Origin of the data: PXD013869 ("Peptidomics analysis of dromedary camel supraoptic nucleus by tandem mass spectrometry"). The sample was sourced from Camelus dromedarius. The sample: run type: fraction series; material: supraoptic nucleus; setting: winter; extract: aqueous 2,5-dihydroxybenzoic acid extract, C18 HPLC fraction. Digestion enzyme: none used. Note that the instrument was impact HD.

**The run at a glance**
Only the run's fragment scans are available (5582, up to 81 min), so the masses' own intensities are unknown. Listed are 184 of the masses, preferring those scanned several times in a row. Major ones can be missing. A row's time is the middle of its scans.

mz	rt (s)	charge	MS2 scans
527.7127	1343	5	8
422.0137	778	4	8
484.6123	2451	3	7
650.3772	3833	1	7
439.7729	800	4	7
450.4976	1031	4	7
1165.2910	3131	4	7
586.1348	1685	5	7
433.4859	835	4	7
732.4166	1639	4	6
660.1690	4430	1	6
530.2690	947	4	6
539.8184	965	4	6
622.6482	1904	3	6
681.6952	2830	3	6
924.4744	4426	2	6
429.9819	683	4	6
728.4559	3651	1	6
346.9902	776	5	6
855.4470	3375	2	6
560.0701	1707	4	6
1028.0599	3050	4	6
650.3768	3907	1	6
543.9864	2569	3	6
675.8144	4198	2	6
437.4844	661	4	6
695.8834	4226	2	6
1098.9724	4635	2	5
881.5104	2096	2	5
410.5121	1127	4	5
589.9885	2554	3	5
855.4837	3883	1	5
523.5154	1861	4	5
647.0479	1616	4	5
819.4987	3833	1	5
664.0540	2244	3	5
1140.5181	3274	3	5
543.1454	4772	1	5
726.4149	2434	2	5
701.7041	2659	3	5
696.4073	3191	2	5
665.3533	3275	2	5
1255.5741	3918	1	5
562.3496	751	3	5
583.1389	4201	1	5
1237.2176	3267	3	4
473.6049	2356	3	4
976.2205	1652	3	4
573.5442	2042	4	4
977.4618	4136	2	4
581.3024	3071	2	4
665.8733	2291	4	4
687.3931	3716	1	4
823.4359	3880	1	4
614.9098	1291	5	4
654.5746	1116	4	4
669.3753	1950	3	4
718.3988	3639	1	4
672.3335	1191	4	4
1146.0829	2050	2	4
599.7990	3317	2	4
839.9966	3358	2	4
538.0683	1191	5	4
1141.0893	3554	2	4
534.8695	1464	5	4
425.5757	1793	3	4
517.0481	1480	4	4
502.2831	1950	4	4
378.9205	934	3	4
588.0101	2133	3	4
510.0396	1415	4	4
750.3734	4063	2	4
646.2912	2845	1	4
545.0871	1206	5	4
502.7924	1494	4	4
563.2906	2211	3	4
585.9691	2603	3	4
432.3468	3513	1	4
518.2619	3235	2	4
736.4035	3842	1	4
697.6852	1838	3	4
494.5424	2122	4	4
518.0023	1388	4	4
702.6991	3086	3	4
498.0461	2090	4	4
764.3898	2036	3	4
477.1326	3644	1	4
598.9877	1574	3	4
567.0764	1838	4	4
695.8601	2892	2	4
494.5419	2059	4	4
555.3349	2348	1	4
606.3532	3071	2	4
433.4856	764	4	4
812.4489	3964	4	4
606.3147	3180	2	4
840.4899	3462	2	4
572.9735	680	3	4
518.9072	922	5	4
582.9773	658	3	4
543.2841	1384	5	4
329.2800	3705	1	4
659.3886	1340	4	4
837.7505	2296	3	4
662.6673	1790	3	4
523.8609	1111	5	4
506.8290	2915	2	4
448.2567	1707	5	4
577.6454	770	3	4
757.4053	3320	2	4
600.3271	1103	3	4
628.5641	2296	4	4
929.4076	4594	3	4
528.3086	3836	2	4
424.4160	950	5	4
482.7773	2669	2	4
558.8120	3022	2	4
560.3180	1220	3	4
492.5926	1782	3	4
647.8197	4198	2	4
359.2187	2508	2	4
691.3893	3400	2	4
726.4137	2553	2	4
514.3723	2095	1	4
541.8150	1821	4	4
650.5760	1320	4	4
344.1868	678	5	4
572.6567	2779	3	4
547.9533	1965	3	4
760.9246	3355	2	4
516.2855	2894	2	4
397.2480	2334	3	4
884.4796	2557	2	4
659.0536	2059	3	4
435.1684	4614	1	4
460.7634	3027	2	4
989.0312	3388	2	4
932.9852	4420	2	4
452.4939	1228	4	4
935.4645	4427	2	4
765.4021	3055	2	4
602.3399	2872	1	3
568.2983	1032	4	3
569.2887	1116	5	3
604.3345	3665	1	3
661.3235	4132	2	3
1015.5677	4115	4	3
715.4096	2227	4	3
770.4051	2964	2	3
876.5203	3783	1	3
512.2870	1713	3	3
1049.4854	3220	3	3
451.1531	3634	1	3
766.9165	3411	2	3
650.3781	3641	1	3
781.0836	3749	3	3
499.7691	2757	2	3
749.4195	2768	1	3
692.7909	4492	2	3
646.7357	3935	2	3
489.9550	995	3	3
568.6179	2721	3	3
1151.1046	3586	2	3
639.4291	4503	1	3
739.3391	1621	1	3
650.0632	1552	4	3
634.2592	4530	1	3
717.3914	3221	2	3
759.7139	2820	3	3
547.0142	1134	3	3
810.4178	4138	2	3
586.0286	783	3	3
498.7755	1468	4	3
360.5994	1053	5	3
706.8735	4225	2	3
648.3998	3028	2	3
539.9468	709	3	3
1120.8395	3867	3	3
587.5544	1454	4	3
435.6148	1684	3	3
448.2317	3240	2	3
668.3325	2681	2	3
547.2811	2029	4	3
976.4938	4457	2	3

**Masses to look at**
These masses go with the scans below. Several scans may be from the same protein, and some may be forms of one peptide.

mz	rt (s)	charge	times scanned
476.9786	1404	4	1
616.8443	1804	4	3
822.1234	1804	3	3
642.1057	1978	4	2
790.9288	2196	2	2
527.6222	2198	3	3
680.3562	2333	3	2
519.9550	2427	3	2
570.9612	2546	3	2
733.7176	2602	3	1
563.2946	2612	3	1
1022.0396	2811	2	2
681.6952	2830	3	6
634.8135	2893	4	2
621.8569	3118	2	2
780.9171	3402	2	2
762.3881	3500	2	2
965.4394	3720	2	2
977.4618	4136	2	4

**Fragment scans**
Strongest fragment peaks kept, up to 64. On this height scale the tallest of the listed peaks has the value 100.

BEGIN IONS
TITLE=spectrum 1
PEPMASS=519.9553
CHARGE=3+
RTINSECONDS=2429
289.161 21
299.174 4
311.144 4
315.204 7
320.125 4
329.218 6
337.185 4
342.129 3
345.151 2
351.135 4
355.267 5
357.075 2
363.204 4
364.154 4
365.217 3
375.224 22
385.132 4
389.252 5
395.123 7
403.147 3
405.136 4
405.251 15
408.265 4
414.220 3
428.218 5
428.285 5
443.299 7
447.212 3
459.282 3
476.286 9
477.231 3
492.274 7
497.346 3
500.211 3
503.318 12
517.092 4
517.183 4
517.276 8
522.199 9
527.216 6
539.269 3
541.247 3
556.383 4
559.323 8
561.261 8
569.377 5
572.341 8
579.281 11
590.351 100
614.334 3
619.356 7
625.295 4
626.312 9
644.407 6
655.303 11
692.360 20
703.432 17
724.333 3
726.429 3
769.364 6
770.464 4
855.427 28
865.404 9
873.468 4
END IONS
Peptide call: ISKFTDYISKVKE - confident
Ion assignments: 315.20 [int SKV] | 329.22 [b3] | 363.20 [int SKF] | 375.22 [y3] | 428.22 [b7^2] | 428.29 [int ISKV] | 443.30 [int SKVK] | 476.29 [b4] | 503.32 [y4] | 527.22 [int FTDY] | 559.32 [b5-H2O] | 572.34 [y5-H2O] | 590.35 [y5] | 692.36 [b6] | 703.43 [y6] | 855.43 [b7]

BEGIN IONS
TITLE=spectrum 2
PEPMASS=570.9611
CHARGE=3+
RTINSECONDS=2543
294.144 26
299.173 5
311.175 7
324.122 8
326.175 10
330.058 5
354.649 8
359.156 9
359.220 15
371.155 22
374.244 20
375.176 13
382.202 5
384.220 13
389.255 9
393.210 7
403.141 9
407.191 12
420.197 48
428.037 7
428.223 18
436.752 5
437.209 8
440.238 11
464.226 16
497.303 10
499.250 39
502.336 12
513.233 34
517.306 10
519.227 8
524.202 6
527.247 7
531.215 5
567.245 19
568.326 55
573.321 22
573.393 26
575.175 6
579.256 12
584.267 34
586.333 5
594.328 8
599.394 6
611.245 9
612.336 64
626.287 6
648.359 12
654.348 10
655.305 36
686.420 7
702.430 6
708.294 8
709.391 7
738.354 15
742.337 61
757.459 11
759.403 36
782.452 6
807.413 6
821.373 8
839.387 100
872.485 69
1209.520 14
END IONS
Peptide call: IFIKPSADPSAAHDEL - confident
Ion assignments: 371.16 [int PSAD] | 374.24 [b3] | 389.26 [int FIK] | 420.20 [y8^2] | 436.75 [b8^2] | 464.23 [int PSAAH] | 502.34 [b4] | 513.23 [y4] | 584.27 [y5] | 599.39 [b5] | 655.31 [y6] | 686.42 [b6] | 742.34 [y7] | 757.46 [b7] | 821.37 [y8-H2O] | 839.39 [y8] | 872.49 [b8] | 1209.52 [y12]

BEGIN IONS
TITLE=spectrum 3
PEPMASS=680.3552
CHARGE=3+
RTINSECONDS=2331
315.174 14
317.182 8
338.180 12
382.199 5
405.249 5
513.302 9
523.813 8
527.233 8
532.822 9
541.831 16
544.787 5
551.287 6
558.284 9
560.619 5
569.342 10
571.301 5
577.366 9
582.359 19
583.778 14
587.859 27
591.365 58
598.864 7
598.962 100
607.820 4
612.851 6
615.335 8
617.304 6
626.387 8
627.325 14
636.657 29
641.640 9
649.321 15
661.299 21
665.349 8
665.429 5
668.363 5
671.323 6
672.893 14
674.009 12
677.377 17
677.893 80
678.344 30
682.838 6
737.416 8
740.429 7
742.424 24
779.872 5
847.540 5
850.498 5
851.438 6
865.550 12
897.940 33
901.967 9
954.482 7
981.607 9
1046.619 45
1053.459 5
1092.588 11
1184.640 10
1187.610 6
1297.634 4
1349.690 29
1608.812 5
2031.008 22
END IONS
Peptide call: HVTPPPIPKSTHGGSDADIL - probable
Ion assignments: 315.17 [b6^2] | 338.18 [b3] | 649.32 [y13^2] | 742.42 [b7] | 851.44 [y17^2] | 897.94 [b18^2] | 901.97 [y18^2] | 954.48 [b19^2] | 1297.63 [y13] | 1608.81 [b16]

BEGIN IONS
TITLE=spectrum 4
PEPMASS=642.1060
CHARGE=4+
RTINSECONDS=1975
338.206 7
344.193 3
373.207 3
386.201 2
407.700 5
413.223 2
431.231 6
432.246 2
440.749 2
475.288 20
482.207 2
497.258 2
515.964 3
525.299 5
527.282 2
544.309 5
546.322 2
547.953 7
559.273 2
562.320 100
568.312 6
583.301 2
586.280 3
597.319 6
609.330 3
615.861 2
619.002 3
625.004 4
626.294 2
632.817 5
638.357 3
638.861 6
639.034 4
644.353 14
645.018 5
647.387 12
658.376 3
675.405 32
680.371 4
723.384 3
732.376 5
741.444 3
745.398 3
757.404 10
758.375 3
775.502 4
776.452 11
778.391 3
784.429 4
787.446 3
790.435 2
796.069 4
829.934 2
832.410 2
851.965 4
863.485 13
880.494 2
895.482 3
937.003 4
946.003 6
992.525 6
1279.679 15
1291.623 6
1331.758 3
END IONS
Peptide call: TIISTKKTEKSNIEESTISSQKI - probable
Ion assignments: 338.21 [y6^2] | 344.19 [int SQK] | 432.25 [y8^2] | 475.29 [y4] | 525.30 [b14^3] | 544.31 [y5-H2O] | 562.32 [y5] | 568.31 [b15^3] | 597.32 [b16^3] | 658.38 [y6-NH3] | 675.41 [y6] | 776.45 [y7] | 784.43 [y21^3] | 787.45 [b14^2] | 851.97 [b15^2] | 863.49 [y8] | 895.48 [b16^2] | 937.00 [b17-H2O^2] | 946.00 [b17^2] | 992.53 [y9] | 1331.76 [b12]

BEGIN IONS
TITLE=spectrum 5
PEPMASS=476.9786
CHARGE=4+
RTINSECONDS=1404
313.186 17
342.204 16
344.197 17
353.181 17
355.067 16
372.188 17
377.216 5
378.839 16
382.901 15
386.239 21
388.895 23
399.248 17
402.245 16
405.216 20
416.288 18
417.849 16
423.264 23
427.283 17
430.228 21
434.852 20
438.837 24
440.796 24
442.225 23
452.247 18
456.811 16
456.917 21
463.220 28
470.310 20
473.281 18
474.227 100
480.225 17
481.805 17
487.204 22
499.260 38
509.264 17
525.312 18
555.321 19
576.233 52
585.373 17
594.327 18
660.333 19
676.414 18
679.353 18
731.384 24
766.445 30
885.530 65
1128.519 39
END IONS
Peptide call: no reliable match

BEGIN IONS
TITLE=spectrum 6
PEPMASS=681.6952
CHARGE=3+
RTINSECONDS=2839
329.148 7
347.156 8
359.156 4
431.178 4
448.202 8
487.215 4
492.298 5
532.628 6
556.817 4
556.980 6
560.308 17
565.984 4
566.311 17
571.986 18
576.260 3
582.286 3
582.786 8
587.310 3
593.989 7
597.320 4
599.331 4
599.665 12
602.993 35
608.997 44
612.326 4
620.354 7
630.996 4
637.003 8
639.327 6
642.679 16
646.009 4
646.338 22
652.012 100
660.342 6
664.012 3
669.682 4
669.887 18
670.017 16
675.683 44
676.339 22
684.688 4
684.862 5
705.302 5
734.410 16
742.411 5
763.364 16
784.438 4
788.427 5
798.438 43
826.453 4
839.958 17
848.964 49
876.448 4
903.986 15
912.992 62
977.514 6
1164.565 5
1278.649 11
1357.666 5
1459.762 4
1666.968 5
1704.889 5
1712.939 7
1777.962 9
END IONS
Peptide call: ASKGLK(ac)DLKQQVEGATQEA - unlikely; (ac)-ASKGLKDLKQQVEGATQEA - unlikely; ASKGLKDLK(ac)QQVEGATQEA - unlikely; ASK(ac)GLKDLKQQVEGATQEA - unlikely
Ion assignments (top candidate): 329.15 [y3-H2O] | 347.16 [y3] | 359.16 [int TQE] | 431.18 [y4-NH3] | 448.20 [y4] | 492.30 [b9^2] | 576.26 [y6] | 620.35 [b11^2] | 669.89 [b12^2] | 675.68 [prec-H2O^3] | 705.30 [y7] | 734.41 [b13^2] | 742.41 [b7] | 798.44 [b15^2] | 839.96 [b16-H2O^2] | 848.96 [b16^2] | 903.99 [b17-H2O^2] | 912.99 [b17^2] | 977.51 [b18^2]

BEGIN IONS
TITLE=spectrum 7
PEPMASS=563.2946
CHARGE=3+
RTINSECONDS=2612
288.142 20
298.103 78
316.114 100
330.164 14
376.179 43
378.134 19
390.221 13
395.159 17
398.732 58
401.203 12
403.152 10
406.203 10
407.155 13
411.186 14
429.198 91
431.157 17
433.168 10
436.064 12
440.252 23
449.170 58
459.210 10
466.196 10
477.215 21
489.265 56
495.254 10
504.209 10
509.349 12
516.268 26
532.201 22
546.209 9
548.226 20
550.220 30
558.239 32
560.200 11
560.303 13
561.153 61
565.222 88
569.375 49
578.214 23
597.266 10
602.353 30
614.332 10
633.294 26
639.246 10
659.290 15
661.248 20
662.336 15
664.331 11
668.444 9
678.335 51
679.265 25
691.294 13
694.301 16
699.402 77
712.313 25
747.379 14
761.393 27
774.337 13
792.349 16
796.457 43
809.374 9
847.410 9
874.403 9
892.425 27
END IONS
Peptide call: PMFTGKTEPPILGKGD - probable
Ion assignments: 376.18 [y4] | 390.22 [y8-NH3^2] | 398.73 [y8^2] | 459.21 [b4-H2O] | 477.22 [b4] | 489.27 [y5] | 602.35 [y6] | 662.34 [b6] | 699.40 [y7] | 796.46 [y8] | 874.40 [b8-H2O] | 892.43 [b8]

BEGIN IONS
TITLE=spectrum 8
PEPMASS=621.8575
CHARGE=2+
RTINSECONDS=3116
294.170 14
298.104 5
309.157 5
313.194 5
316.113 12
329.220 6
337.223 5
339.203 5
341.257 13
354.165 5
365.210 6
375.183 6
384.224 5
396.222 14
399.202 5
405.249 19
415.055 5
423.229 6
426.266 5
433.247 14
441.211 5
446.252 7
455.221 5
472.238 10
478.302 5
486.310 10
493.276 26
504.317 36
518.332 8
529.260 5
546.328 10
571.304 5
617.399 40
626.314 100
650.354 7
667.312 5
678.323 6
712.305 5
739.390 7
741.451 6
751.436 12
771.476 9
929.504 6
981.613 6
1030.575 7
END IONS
Peptide call: VIKYLPGPLQD - possible; VLKYLPGPLQD - possible
Ion assignments (top candidate): 339.20 [int PLQ] | 341.26 [b3] | 375.18 [y3] | 396.22 [int GPLQ] | 405.25 [int IKY] | 455.22 [y4-NH3] | 472.24 [y4] | 486.31 [b4-H2O] | 493.28 [int PGPLQ] | 504.32 [b4] | 518.33 [int IKYL] | 529.26 [y5] | 546.33 [b10-H2O^2] | 617.40 [b5] | 626.31 [y6] | 739.39 [y7] | 771.48 [b7] | 981.61 [b9]

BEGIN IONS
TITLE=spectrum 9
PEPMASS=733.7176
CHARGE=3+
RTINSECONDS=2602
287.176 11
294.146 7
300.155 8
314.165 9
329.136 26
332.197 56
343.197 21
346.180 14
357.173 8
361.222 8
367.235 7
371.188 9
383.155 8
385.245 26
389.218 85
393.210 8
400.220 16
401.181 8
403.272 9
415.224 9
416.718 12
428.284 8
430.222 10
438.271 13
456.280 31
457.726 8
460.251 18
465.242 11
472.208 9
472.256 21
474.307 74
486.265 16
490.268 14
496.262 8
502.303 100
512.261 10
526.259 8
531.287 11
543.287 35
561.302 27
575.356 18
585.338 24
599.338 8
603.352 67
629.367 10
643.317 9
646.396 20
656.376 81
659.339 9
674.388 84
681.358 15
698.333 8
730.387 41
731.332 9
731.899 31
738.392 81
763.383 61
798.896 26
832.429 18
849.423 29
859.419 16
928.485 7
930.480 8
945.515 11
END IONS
Peptide call: AFLGLTAPPGSKEAEAQAKQQG - confident
Ion assignments: 332.20 [b3] | 343.20 [int GLTA] | 361.22 [a4] | 385.25 [int LGLT] | 389.22 [b4] | 430.22 [y8^2] | 460.25 [y4] | 474.31 [a5] | 502.30 [b5] | 531.29 [y5] | 575.36 [a6] | 585.34 [b6-H2O] | 603.35 [b6] | 646.40 [a7] | 656.38 [b7-H2O] | 659.34 [y6] | 674.39 [b7] | 730.39 [y7] | 763.38 [y15^2] | 798.90 [y16^2] | 849.42 [y17^2] | 859.42 [y8] | 930.48 [y9]

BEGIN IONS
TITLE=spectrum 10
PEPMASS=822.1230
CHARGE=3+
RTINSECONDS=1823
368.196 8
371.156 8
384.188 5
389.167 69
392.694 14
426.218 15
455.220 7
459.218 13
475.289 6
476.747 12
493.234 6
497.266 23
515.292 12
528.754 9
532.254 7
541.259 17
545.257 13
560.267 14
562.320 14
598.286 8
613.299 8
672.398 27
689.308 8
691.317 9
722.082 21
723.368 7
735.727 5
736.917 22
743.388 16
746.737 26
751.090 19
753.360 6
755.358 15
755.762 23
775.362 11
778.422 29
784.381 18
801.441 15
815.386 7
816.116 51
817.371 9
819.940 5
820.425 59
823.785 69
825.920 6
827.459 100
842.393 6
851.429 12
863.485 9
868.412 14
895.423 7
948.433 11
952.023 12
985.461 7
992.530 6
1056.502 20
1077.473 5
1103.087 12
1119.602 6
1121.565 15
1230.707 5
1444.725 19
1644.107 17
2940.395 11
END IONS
Compared with scan 4, this peptide measures about 101.05 Da lighter. Shared peaks include that scan's y4, y5, y8 and y9. Moved by the same mass, divided by the ion's charge: scan 4's b12 to 1230.71 (b11 here), b14^2 to 736.92 (b13^2 here), b15^2 to 801.44 (b14^2 here).
Peptide call: IISTKKTEKSNIEESTISSQKI - probable
Ion assignments: 475.29 [y4] | 562.32 [y5] | 672.40 [b12^2] | 736.92 [b13^2] | 746.74 [y20^3] | 801.44 [b14^2] | 816.12 [prec-H2O^3] | 863.49 [y8] | 952.02 [b17^2] | 992.53 [y9] | 1103.09 [b20^2] | 1119.60 [y20^2] | 1121.57 [y10] | 1230.71 [b11]

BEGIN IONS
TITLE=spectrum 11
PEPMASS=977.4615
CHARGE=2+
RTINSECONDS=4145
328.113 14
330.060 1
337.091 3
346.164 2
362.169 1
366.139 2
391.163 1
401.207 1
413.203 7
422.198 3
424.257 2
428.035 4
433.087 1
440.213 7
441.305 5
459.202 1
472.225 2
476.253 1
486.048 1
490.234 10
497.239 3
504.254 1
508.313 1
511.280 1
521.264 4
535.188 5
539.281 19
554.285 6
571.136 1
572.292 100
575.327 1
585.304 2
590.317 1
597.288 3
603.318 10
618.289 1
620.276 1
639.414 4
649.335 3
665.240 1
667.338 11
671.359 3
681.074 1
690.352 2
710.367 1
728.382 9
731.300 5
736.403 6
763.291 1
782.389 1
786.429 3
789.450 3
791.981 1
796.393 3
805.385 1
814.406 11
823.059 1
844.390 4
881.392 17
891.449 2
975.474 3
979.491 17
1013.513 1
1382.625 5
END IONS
Peptide call: VSM(ox)GVISDGNSYGVPDDLL - confident
Ion assignments: 328.11 [int PDD] | 391.16 [b4] | 472.23 [b5-H2O] | 490.23 [b5] | 554.29 [y5-H2O] | 572.29 [y5] | 585.30 [b6-H2O] | 603.32 [b6] | 671.36 [y6] | 690.35 [b7] | 710.37 [y7-H2O] | 728.38 [y7] | 805.39 [b8] | 844.39 [b9-H2O] | 891.45 [y8] | 1382.63 [b14]

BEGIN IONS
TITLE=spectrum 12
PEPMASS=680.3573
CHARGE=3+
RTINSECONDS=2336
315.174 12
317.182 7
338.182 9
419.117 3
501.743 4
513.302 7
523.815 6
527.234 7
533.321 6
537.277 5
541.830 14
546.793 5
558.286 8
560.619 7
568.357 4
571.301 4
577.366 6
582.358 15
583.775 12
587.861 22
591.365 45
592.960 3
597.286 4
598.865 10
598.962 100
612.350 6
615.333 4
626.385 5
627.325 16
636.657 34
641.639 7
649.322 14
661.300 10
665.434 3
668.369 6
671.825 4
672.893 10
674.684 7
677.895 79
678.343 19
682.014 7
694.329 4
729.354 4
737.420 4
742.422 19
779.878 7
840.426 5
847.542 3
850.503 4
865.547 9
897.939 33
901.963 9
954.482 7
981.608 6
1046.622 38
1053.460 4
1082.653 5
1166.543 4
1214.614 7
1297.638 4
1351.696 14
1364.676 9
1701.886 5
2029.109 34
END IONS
Same precursor as scan 3 and at about the same time. Recurring here: that scan's b3, b6^2, b7, b18^2, b19^2, y13, y13^2 and y18^2.
Peptide call: HVTPPPIPKSTHGGSDADIL - probable
Ion assignments: 315.17 [b6^2] | 338.18 [b3] | 649.32 [y13^2] | 674.68 [prec-NH3^3] | 742.42 [b7] | 840.43 [b17^2] | 897.94 [b18^2] | 901.96 [y18^2] | 954.48 [b19^2] | 1297.64 [y13] | 1701.89 [y17]

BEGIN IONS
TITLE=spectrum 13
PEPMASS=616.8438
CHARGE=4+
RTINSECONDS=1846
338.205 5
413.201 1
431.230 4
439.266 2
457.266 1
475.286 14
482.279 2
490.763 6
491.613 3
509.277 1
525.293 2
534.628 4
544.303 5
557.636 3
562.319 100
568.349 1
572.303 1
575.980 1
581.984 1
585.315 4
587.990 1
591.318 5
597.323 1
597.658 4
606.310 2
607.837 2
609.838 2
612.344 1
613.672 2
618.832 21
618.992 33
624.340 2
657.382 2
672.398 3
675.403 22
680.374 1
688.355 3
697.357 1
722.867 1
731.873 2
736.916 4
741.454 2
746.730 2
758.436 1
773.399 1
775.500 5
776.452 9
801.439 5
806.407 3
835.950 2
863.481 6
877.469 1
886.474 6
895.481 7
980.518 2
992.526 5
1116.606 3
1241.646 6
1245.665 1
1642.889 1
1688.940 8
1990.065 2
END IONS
Same neutral mass as scan 10, in a different charge state and at about the same time. Shared peaks include that scan's b12^2, b13^2, b14^2, y4, y5, y8, y9 and y20^3.
Peptide call: IISTKKTEKSNIEESTISSQKI - probable
Ion assignments: 338.21 [y6^2] | 475.29 [y4] | 491.61 [b13^3] | 534.63 [b14^3] | 544.30 [y5-H2O] | 562.32 [y5] | 597.32 [b16^3] | 612.34 [prec-H2O^4] | 672.40 [b12^2] | 675.40 [y6] | 736.92 [b13^2] | 746.73 [y20^3] | 758.44 [y7-H2O] | 776.45 [y7] | 801.44 [b14^2] | 835.95 [b15-H2O^2] | 863.48 [y8] | 886.47 [b16-H2O^2] | 895.48 [b16^2] | 992.53 [y9] | 1990.07 [b18]

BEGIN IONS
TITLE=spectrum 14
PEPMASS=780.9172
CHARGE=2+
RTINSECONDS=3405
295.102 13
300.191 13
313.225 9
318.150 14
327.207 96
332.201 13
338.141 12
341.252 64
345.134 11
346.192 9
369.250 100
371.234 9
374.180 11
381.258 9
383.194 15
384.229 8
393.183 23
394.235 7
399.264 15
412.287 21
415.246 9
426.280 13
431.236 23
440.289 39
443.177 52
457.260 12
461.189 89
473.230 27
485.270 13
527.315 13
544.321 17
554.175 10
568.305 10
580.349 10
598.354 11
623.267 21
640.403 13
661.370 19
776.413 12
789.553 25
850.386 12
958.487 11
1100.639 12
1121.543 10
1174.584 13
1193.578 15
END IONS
Peptide call: ALAIAGTLKFNPETD - probable
Ion assignments: 341.25 [a4] | 369.25 [b4] | 440.29 [b5] | 443.18 [y4-H2O] | 461.19 [y4] | 473.23 [y8-H2O^2] | 580.35 [b7-H2O] | 598.35 [b7] | 850.39 [y7] | 1100.64 [b11] | 1121.54 [y10] | 1174.58 [y11-H2O]

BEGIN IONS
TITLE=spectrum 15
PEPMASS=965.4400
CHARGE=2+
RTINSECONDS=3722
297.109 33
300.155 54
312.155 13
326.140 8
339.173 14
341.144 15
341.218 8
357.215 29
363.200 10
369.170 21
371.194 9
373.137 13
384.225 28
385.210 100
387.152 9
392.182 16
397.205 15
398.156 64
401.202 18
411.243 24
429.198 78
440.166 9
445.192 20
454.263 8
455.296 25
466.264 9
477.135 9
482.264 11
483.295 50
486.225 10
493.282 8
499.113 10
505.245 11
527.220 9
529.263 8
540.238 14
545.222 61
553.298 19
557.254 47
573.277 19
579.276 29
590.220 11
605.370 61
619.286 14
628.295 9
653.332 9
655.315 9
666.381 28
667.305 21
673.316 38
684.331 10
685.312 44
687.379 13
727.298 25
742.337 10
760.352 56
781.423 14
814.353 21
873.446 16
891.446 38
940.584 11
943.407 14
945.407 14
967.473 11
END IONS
Peptide call: DALEQQEENISKFTDY - confident
Ion assignments: 297.11 [y2] | 300.16 [b3] | 363.20 [int SKF] | 371.19 [int LEQ] | 373.14 [int EEN] | 387.15 [int QEE] | 398.16 [y3] | 401.20 [a4] | 429.20 [b4] | 527.22 [y4-H2O] | 529.26 [a5] | 540.24 [b5-NH3] | 545.22 [y4] | 557.25 [b5] | 655.32 [y5-H2O] | 667.31 [b6-H2O] | 673.32 [y5] | 684.33 [b12-H2O^2] | 685.31 [b6] | 742.34 [y6-H2O] | 760.35 [y6] | 814.35 [b7] | 873.45 [y7] | 943.41 [b8]

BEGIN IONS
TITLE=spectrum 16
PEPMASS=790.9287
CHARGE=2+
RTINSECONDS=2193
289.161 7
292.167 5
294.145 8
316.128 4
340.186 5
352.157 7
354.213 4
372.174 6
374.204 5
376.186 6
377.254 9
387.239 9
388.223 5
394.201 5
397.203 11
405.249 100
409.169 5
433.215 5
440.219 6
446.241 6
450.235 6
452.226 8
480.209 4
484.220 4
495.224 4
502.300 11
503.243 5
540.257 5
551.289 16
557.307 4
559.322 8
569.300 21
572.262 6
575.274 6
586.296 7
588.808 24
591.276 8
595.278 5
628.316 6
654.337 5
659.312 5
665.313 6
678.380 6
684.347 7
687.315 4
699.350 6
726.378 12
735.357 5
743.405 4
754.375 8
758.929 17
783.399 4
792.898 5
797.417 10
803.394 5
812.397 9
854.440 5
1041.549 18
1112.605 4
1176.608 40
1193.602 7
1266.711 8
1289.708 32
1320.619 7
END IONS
Peptide call: KYLPGPLQDM(ox)FKK - confident
Ion assignments: 292.17 [b2] | 377.25 [a3] | 387.24 [b3-H2O] | 388.22 [b3-NH3] | 405.25 [b3] | 502.30 [b4] | 559.32 [b5] | 588.81 [y10^2] | 684.35 [y5] | 758.93 [prec-CH4SO^2] | 812.40 [y6] | 1112.61 [y10-CH4SO] | 1176.61 [y10] | 1289.71 [y11]

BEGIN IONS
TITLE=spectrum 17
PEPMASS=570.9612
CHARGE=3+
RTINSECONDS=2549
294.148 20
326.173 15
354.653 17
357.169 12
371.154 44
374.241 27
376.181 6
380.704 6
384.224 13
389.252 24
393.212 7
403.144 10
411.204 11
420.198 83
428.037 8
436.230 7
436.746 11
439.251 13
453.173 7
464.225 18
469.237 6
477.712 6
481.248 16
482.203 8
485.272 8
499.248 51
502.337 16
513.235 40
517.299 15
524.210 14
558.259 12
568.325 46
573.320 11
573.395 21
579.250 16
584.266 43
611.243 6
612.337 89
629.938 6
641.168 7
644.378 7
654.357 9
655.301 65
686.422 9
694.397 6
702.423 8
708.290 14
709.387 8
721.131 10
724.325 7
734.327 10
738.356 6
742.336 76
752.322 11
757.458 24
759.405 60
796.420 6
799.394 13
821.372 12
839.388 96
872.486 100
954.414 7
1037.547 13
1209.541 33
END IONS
Same precursor as scan 2 and at about the same time. Shared peaks include scan 2's b8, b8^2, y5, y6, y7, y8, y8^2 and y12.
Peptide call: IFIKPSADPSAAHDEL - confident
Ion assignments: 371.15 [int PSAD] | 374.24 [b3] | 384.22 [int KPSA] | 389.25 [int FIK] | 420.20 [y8^2] | 436.75 [b8^2] | 453.17 [int AHDE] | 464.23 [int PSAAH] | 477.71 [y9^2] | 485.27 [b9^2] | 502.34 [b4] | 579.25 [int PSAAHD] | 584.27 [y5] | 655.30 [y6] | 686.42 [b6] | 724.33 [y7-H2O] | 742.34 [y7] | 757.46 [b7] | 799.39 [y15^2] | 821.37 [y8-H2O] | 839.39 [y8] | 872.49 [b8] | 954.41 [y9] | 1209.54 [y12]

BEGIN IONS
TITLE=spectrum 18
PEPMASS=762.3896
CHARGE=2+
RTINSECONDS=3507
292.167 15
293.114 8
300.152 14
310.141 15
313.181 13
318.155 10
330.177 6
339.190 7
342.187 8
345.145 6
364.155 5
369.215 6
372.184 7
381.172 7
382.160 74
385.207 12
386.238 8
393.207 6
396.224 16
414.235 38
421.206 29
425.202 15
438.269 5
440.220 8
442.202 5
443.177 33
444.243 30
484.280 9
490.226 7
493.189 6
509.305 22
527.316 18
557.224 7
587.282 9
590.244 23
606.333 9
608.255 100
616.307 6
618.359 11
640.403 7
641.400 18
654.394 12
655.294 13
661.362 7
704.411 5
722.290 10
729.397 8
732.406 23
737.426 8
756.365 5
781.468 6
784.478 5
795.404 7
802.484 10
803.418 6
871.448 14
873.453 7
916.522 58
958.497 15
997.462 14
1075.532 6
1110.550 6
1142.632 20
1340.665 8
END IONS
Peptide call: AIAGTLKFNPETDF - probable
Ion assignments: 313.18 [b4] | 364.16 [y3-H2O] | 382.16 [y3] | 386.24 [a5] | 396.22 [b5-H2O] | 414.24 [b5] | 443.18 [int PETD] | 490.23 [y8-H2O^2] | 493.19 [y4-H2O] | 509.31 [b6-H2O] | 527.32 [b6] | 590.24 [y5-H2O] | 608.26 [y5] | 722.29 [y6] | 784.48 [b8-H2O] | 802.48 [b8] | 916.52 [b9] | 997.46 [y8] | 1110.55 [y9] | 1142.63 [b11] | 1340.67 [b13-H2O]

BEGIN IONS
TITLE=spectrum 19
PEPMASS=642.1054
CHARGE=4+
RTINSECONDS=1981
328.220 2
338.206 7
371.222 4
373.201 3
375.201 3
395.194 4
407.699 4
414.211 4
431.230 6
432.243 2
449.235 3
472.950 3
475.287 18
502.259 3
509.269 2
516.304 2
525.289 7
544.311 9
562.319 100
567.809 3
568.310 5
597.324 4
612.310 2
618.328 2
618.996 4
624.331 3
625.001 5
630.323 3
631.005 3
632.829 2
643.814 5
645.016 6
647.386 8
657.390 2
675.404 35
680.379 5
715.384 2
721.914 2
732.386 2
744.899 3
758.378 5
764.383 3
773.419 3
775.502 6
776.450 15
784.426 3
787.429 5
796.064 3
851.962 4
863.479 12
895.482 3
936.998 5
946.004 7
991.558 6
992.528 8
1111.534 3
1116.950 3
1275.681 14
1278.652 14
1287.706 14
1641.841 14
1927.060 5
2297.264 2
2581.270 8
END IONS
Same precursor as scan 4 and at about the same time. The peaks in common include that scan's y5, y6, y6^2, y7, y8, y8^2, y9 and y21^3.
Peptide call: TIISTKKTEKSNIEESTISSQKI - probable
Ion assignments: 328.22 [b3] | 338.21 [y6^2] | 371.22 [y3-NH3] | 432.24 [y8^2] | 475.29 [y4] | 516.30 [b5] | 525.29 [b14^3] | 544.31 [y5-H2O] | 562.32 [y5] | 568.31 [b15^3] | 597.32 [b16^3] | 631.01 [b17^3] | 657.39 [y6-H2O] | 675.40 [y6] | 773.42 [y14-H2O^2] | 776.45 [y7] | 784.43 [y21^3] | 787.43 [b14^2] | 851.96 [b15^2] | 863.48 [y8] | 895.48 [b16^2] | 937.00 [b17-H2O^2] | 946.00 [b17^2] | 992.53 [y9]

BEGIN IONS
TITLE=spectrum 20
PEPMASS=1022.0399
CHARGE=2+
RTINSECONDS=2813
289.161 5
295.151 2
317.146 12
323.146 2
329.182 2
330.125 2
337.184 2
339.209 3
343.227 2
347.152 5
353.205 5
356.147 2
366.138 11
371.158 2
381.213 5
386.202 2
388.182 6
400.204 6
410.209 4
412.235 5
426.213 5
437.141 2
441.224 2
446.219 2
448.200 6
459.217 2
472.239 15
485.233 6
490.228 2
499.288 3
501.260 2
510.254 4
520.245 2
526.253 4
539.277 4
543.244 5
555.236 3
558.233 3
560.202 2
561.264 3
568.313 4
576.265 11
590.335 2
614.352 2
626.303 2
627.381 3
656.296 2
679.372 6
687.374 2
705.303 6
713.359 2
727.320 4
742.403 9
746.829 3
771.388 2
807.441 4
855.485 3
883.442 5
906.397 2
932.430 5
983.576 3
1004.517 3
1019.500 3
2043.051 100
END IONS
Peptide call: (ac)-ASKGLKDLKQQVEGATQEA - confident
Ion assignments: 329.18 [b3] | 330.13 [y3-NH3] | 347.15 [y3] | 386.20 [b4] | 448.20 [y4] | 499.29 [b5] | 576.27 [y6] | 627.38 [b6] | 705.30 [y7] | 742.40 [b7] | 855.49 [b8] | 932.43 [y9] | 983.58 [b9]

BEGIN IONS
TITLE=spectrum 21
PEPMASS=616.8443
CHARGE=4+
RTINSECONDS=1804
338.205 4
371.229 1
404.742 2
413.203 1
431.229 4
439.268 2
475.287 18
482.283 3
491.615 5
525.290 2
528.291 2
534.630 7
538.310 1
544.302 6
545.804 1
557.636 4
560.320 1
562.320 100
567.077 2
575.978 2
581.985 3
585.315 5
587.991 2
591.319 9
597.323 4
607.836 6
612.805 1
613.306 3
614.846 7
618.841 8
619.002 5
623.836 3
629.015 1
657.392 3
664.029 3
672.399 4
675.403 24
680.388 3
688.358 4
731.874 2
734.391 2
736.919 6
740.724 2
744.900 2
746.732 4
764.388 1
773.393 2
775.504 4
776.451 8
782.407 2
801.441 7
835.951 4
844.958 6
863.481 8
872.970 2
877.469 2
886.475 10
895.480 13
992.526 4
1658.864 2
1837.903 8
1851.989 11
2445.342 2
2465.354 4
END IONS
The same neutral mass as scan 10, in a different charge state and at about the same time. The peaks in common include that scan's b12^2, b13^2, b14^2, y4, y5, y8, y9 and y20^3.
Peptide call: IISTKKTEKSNIEESTISSQKI - probable
Ion assignments: 338.21 [y6^2] | 371.23 [y3-NH3] | 475.29 [y4] | 491.62 [b13^3] | 534.63 [b14^3] | 562.32 [y5] | 597.32 [b16^3] | 657.39 [y6-H2O] | 664.03 [b18^3] | 672.40 [b12^2] | 675.40 [y6] | 736.92 [b13^2] | 746.73 [y20^3] | 776.45 [y7] | 782.41 [y14^2] | 801.44 [b14^2] | 835.95 [b15-H2O^2] | 844.96 [b15^2] | 863.48 [y8] | 886.48 [b16-H2O^2] | 895.48 [b16^2] | 992.53 [y9]

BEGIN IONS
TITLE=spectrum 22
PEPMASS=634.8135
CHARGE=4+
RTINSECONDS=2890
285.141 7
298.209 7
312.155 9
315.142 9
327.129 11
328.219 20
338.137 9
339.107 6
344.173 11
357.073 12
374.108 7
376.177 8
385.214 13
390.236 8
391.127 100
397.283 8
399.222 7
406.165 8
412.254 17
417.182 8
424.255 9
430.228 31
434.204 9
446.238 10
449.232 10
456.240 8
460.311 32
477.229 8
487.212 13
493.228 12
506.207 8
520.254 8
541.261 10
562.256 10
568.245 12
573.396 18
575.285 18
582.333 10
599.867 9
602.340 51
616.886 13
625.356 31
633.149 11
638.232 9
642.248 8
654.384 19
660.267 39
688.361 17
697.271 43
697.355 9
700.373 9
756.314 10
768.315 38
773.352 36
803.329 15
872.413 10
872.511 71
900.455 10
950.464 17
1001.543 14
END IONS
Peptide call: (ac)-MDKNELVQKAKLAEQAERYDD - probable
Ion assignments: 417.18 [b3] | 487.21 [int DKNE] | 520.25 [int AERY] | 568.25 [y4] | 642.25 [b5-H2O] | 660.27 [b5] | 697.27 [y5] | 756.31 [b6-NH3] | 768.32 [y6] | 773.35 [b6] | 872.41 [b7]

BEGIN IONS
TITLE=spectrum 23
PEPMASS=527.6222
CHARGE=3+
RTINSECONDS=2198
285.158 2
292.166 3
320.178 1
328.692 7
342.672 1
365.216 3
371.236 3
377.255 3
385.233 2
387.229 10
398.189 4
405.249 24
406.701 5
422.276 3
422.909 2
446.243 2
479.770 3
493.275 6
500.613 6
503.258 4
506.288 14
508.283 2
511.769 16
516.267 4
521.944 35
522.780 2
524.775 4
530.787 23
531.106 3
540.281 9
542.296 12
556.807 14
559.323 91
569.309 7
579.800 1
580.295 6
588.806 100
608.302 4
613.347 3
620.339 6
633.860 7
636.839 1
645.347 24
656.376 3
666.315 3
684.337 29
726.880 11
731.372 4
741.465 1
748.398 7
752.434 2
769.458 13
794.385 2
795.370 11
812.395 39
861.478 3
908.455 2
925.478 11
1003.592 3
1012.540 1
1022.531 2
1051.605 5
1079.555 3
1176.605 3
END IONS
The same neutral mass as scan 16, at another charge and at about the same time. The peaks in common include scan 16's b2, b3, b5, y5, y6, y10 and y10^2.
Peptide call: KYLPGPLQDM(ox)FKK - confident
Ion assignments: 285.16 [y4^2] | 292.17 [b2] | 320.18 [b6-NH3^2] | 328.69 [b6^2] | 342.67 [y5^2] | 365.22 [int LPGP] | 377.26 [a3] | 385.23 [b7^2] | 398.19 [y6-NH3^2] | 405.25 [b3] | 406.70 [y6^2] | 422.28 [y3] | 479.77 [y8-CH4SO^2] | 493.28 [int PGPLQ] | 503.26 [y8-NH3^2] | 506.29 [prec-CH4SO^3] | 508.28 [y9-CH4SO^2] | 511.77 [y8^2] | 521.94 [prec-NH3^3] | 540.28 [y9^2] | 542.30 [b5-NH3] | 556.81 [y10-CH4SO^2] | 559.32 [b5] | 569.31 [y4] | 579.80 [y10-H2O^2] | 580.30 [b10^2] | 588.81 [y10^2] | 608.30 [int PGPLQD] | 613.35 [y11-CH4SO^2] | 620.34 [y5-CH4SO] | 636.84 [y11-NH3^2] | 645.35 [y11^2] | 656.38 [b6] | 684.34 [y5] | 726.88 [y12^2] | 741.47 [a7] | 748.40 [y6-CH4SO] | 752.43 [b7-NH3] | 769.46 [b7] | 794.39 [y6-H2O] | 795.37 [y6-NH3] | 812.40 [y6] | 861.48 [y7-CH4SO] | 908.46 [y7-NH3] | 925.48 [y7] | 1012.54 [b9] | 1022.53 [y8] | 1079.56 [y9] | 1176.61 [y10]

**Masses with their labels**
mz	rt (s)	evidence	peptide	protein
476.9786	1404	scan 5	unknown	-
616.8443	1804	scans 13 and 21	IISTKKTEKSNIEESTISSQKI	Alpha-internexin (A0A5N4DI42)
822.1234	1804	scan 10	IISTKKTEKSNIEESTISSQKI	Alpha-internexin (A0A5N4DI42)
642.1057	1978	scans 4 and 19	TIISTKKTEKSNIEESTISSQKI	Alpha-internexin (A0A5N4DI42)
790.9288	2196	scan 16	KYLPGPLQDM(ox)FKK	Complexin-1 (A0A5N4EI57)
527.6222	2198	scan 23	KYLPGPLQDM(ox)FKK	Complexin-1 (A0A5N4EI57)
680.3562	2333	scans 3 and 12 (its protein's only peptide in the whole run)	HVTPPPIPKSTHGGSDADIL	Adaptin ear-binding coat-associated protein 1 (A0A5N4C5Q2) (rests on one peptide)
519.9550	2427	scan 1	ISKFTDYISKVKE	PRA1 family protein (A0A5N4CYR8)
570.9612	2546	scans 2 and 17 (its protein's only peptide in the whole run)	IFIKPSADPSAAHDEL	Stromal cell-derived factor 2-like protein 1 (A0A5N4C9D5) (rests on one peptide)
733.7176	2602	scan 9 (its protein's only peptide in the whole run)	AFLGLTAPPGSKEAEAQAKQQG	SH3 domain-binding glutamic acid-rich-like protein 1 (A0A5N4C3L8) (rests on one peptide)
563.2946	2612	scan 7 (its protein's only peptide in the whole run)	PMFTGKTEPPILGKGD	G protein-regulated inducer of neurite outgrowth 1 (A0A5N4CLY9) (rests on one peptide)
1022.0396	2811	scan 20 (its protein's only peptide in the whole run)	(ac)-ASKGLKDLKQQVEGATQEA	Adipogenesis regulatory factor (A0A5N4DJ89) (rests on one peptide)
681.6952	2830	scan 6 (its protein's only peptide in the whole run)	ASKGLK(ac)DLKQQVEGATQEA (site uncertain)	Adipogenesis regulatory factor (A0A5N4DJ89) (rests on one peptide)
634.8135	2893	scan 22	(ac)-MDKNELVQKAKLAEQAERYDD	14-3-3 protein zeta/delta (A0A5N4CGV5)
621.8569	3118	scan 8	VIKYLPGPLQD (I or L uncertain)	Complexin-1 (A0A5N4EI57)
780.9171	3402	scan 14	ALAIAGTLKFNPETD	Aconitate hydratase, mitochondrial (A0A5N4DGL4)
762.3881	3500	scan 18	AIAGTLKFNPETDF	Aconitate hydratase, mitochondrial (A0A5N4DGL4)
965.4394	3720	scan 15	DALEQQEENISKFTDY	PRA1 family protein (A0A5N4CYR8)
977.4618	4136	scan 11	VSM(ox)GVISDGNSYGVPDDLL	Malate dehydrogenase (A0A5N4D7Q9)

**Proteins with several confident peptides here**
- Scans 1 and 15: 2 peptides of PRA1 family protein (Cadr_000020569, A0A5N4CYR8). These scans cover residues 116-137 of its 137 residues.
- Scans 4, 10, 13, 19 and 21: 2 peptides of Alpha-internexin (Cadr_000009493, A0A5N4DI42). These scans cover residues 477-499 of its 499 residues.
- Scans 8, 16 and 23: 2 peptides of Complexin-1 (Cadr_000002409, A0A5N4EI57). These scans cover residues 122-136 of its 136 residues.
- Scans 14 and 18: 2 peptides of Aconitate hydratase, mitochondrial (Cadr_000017498, A0A5N4DGL4). These scans cover residues 465-480 of its 748 residues.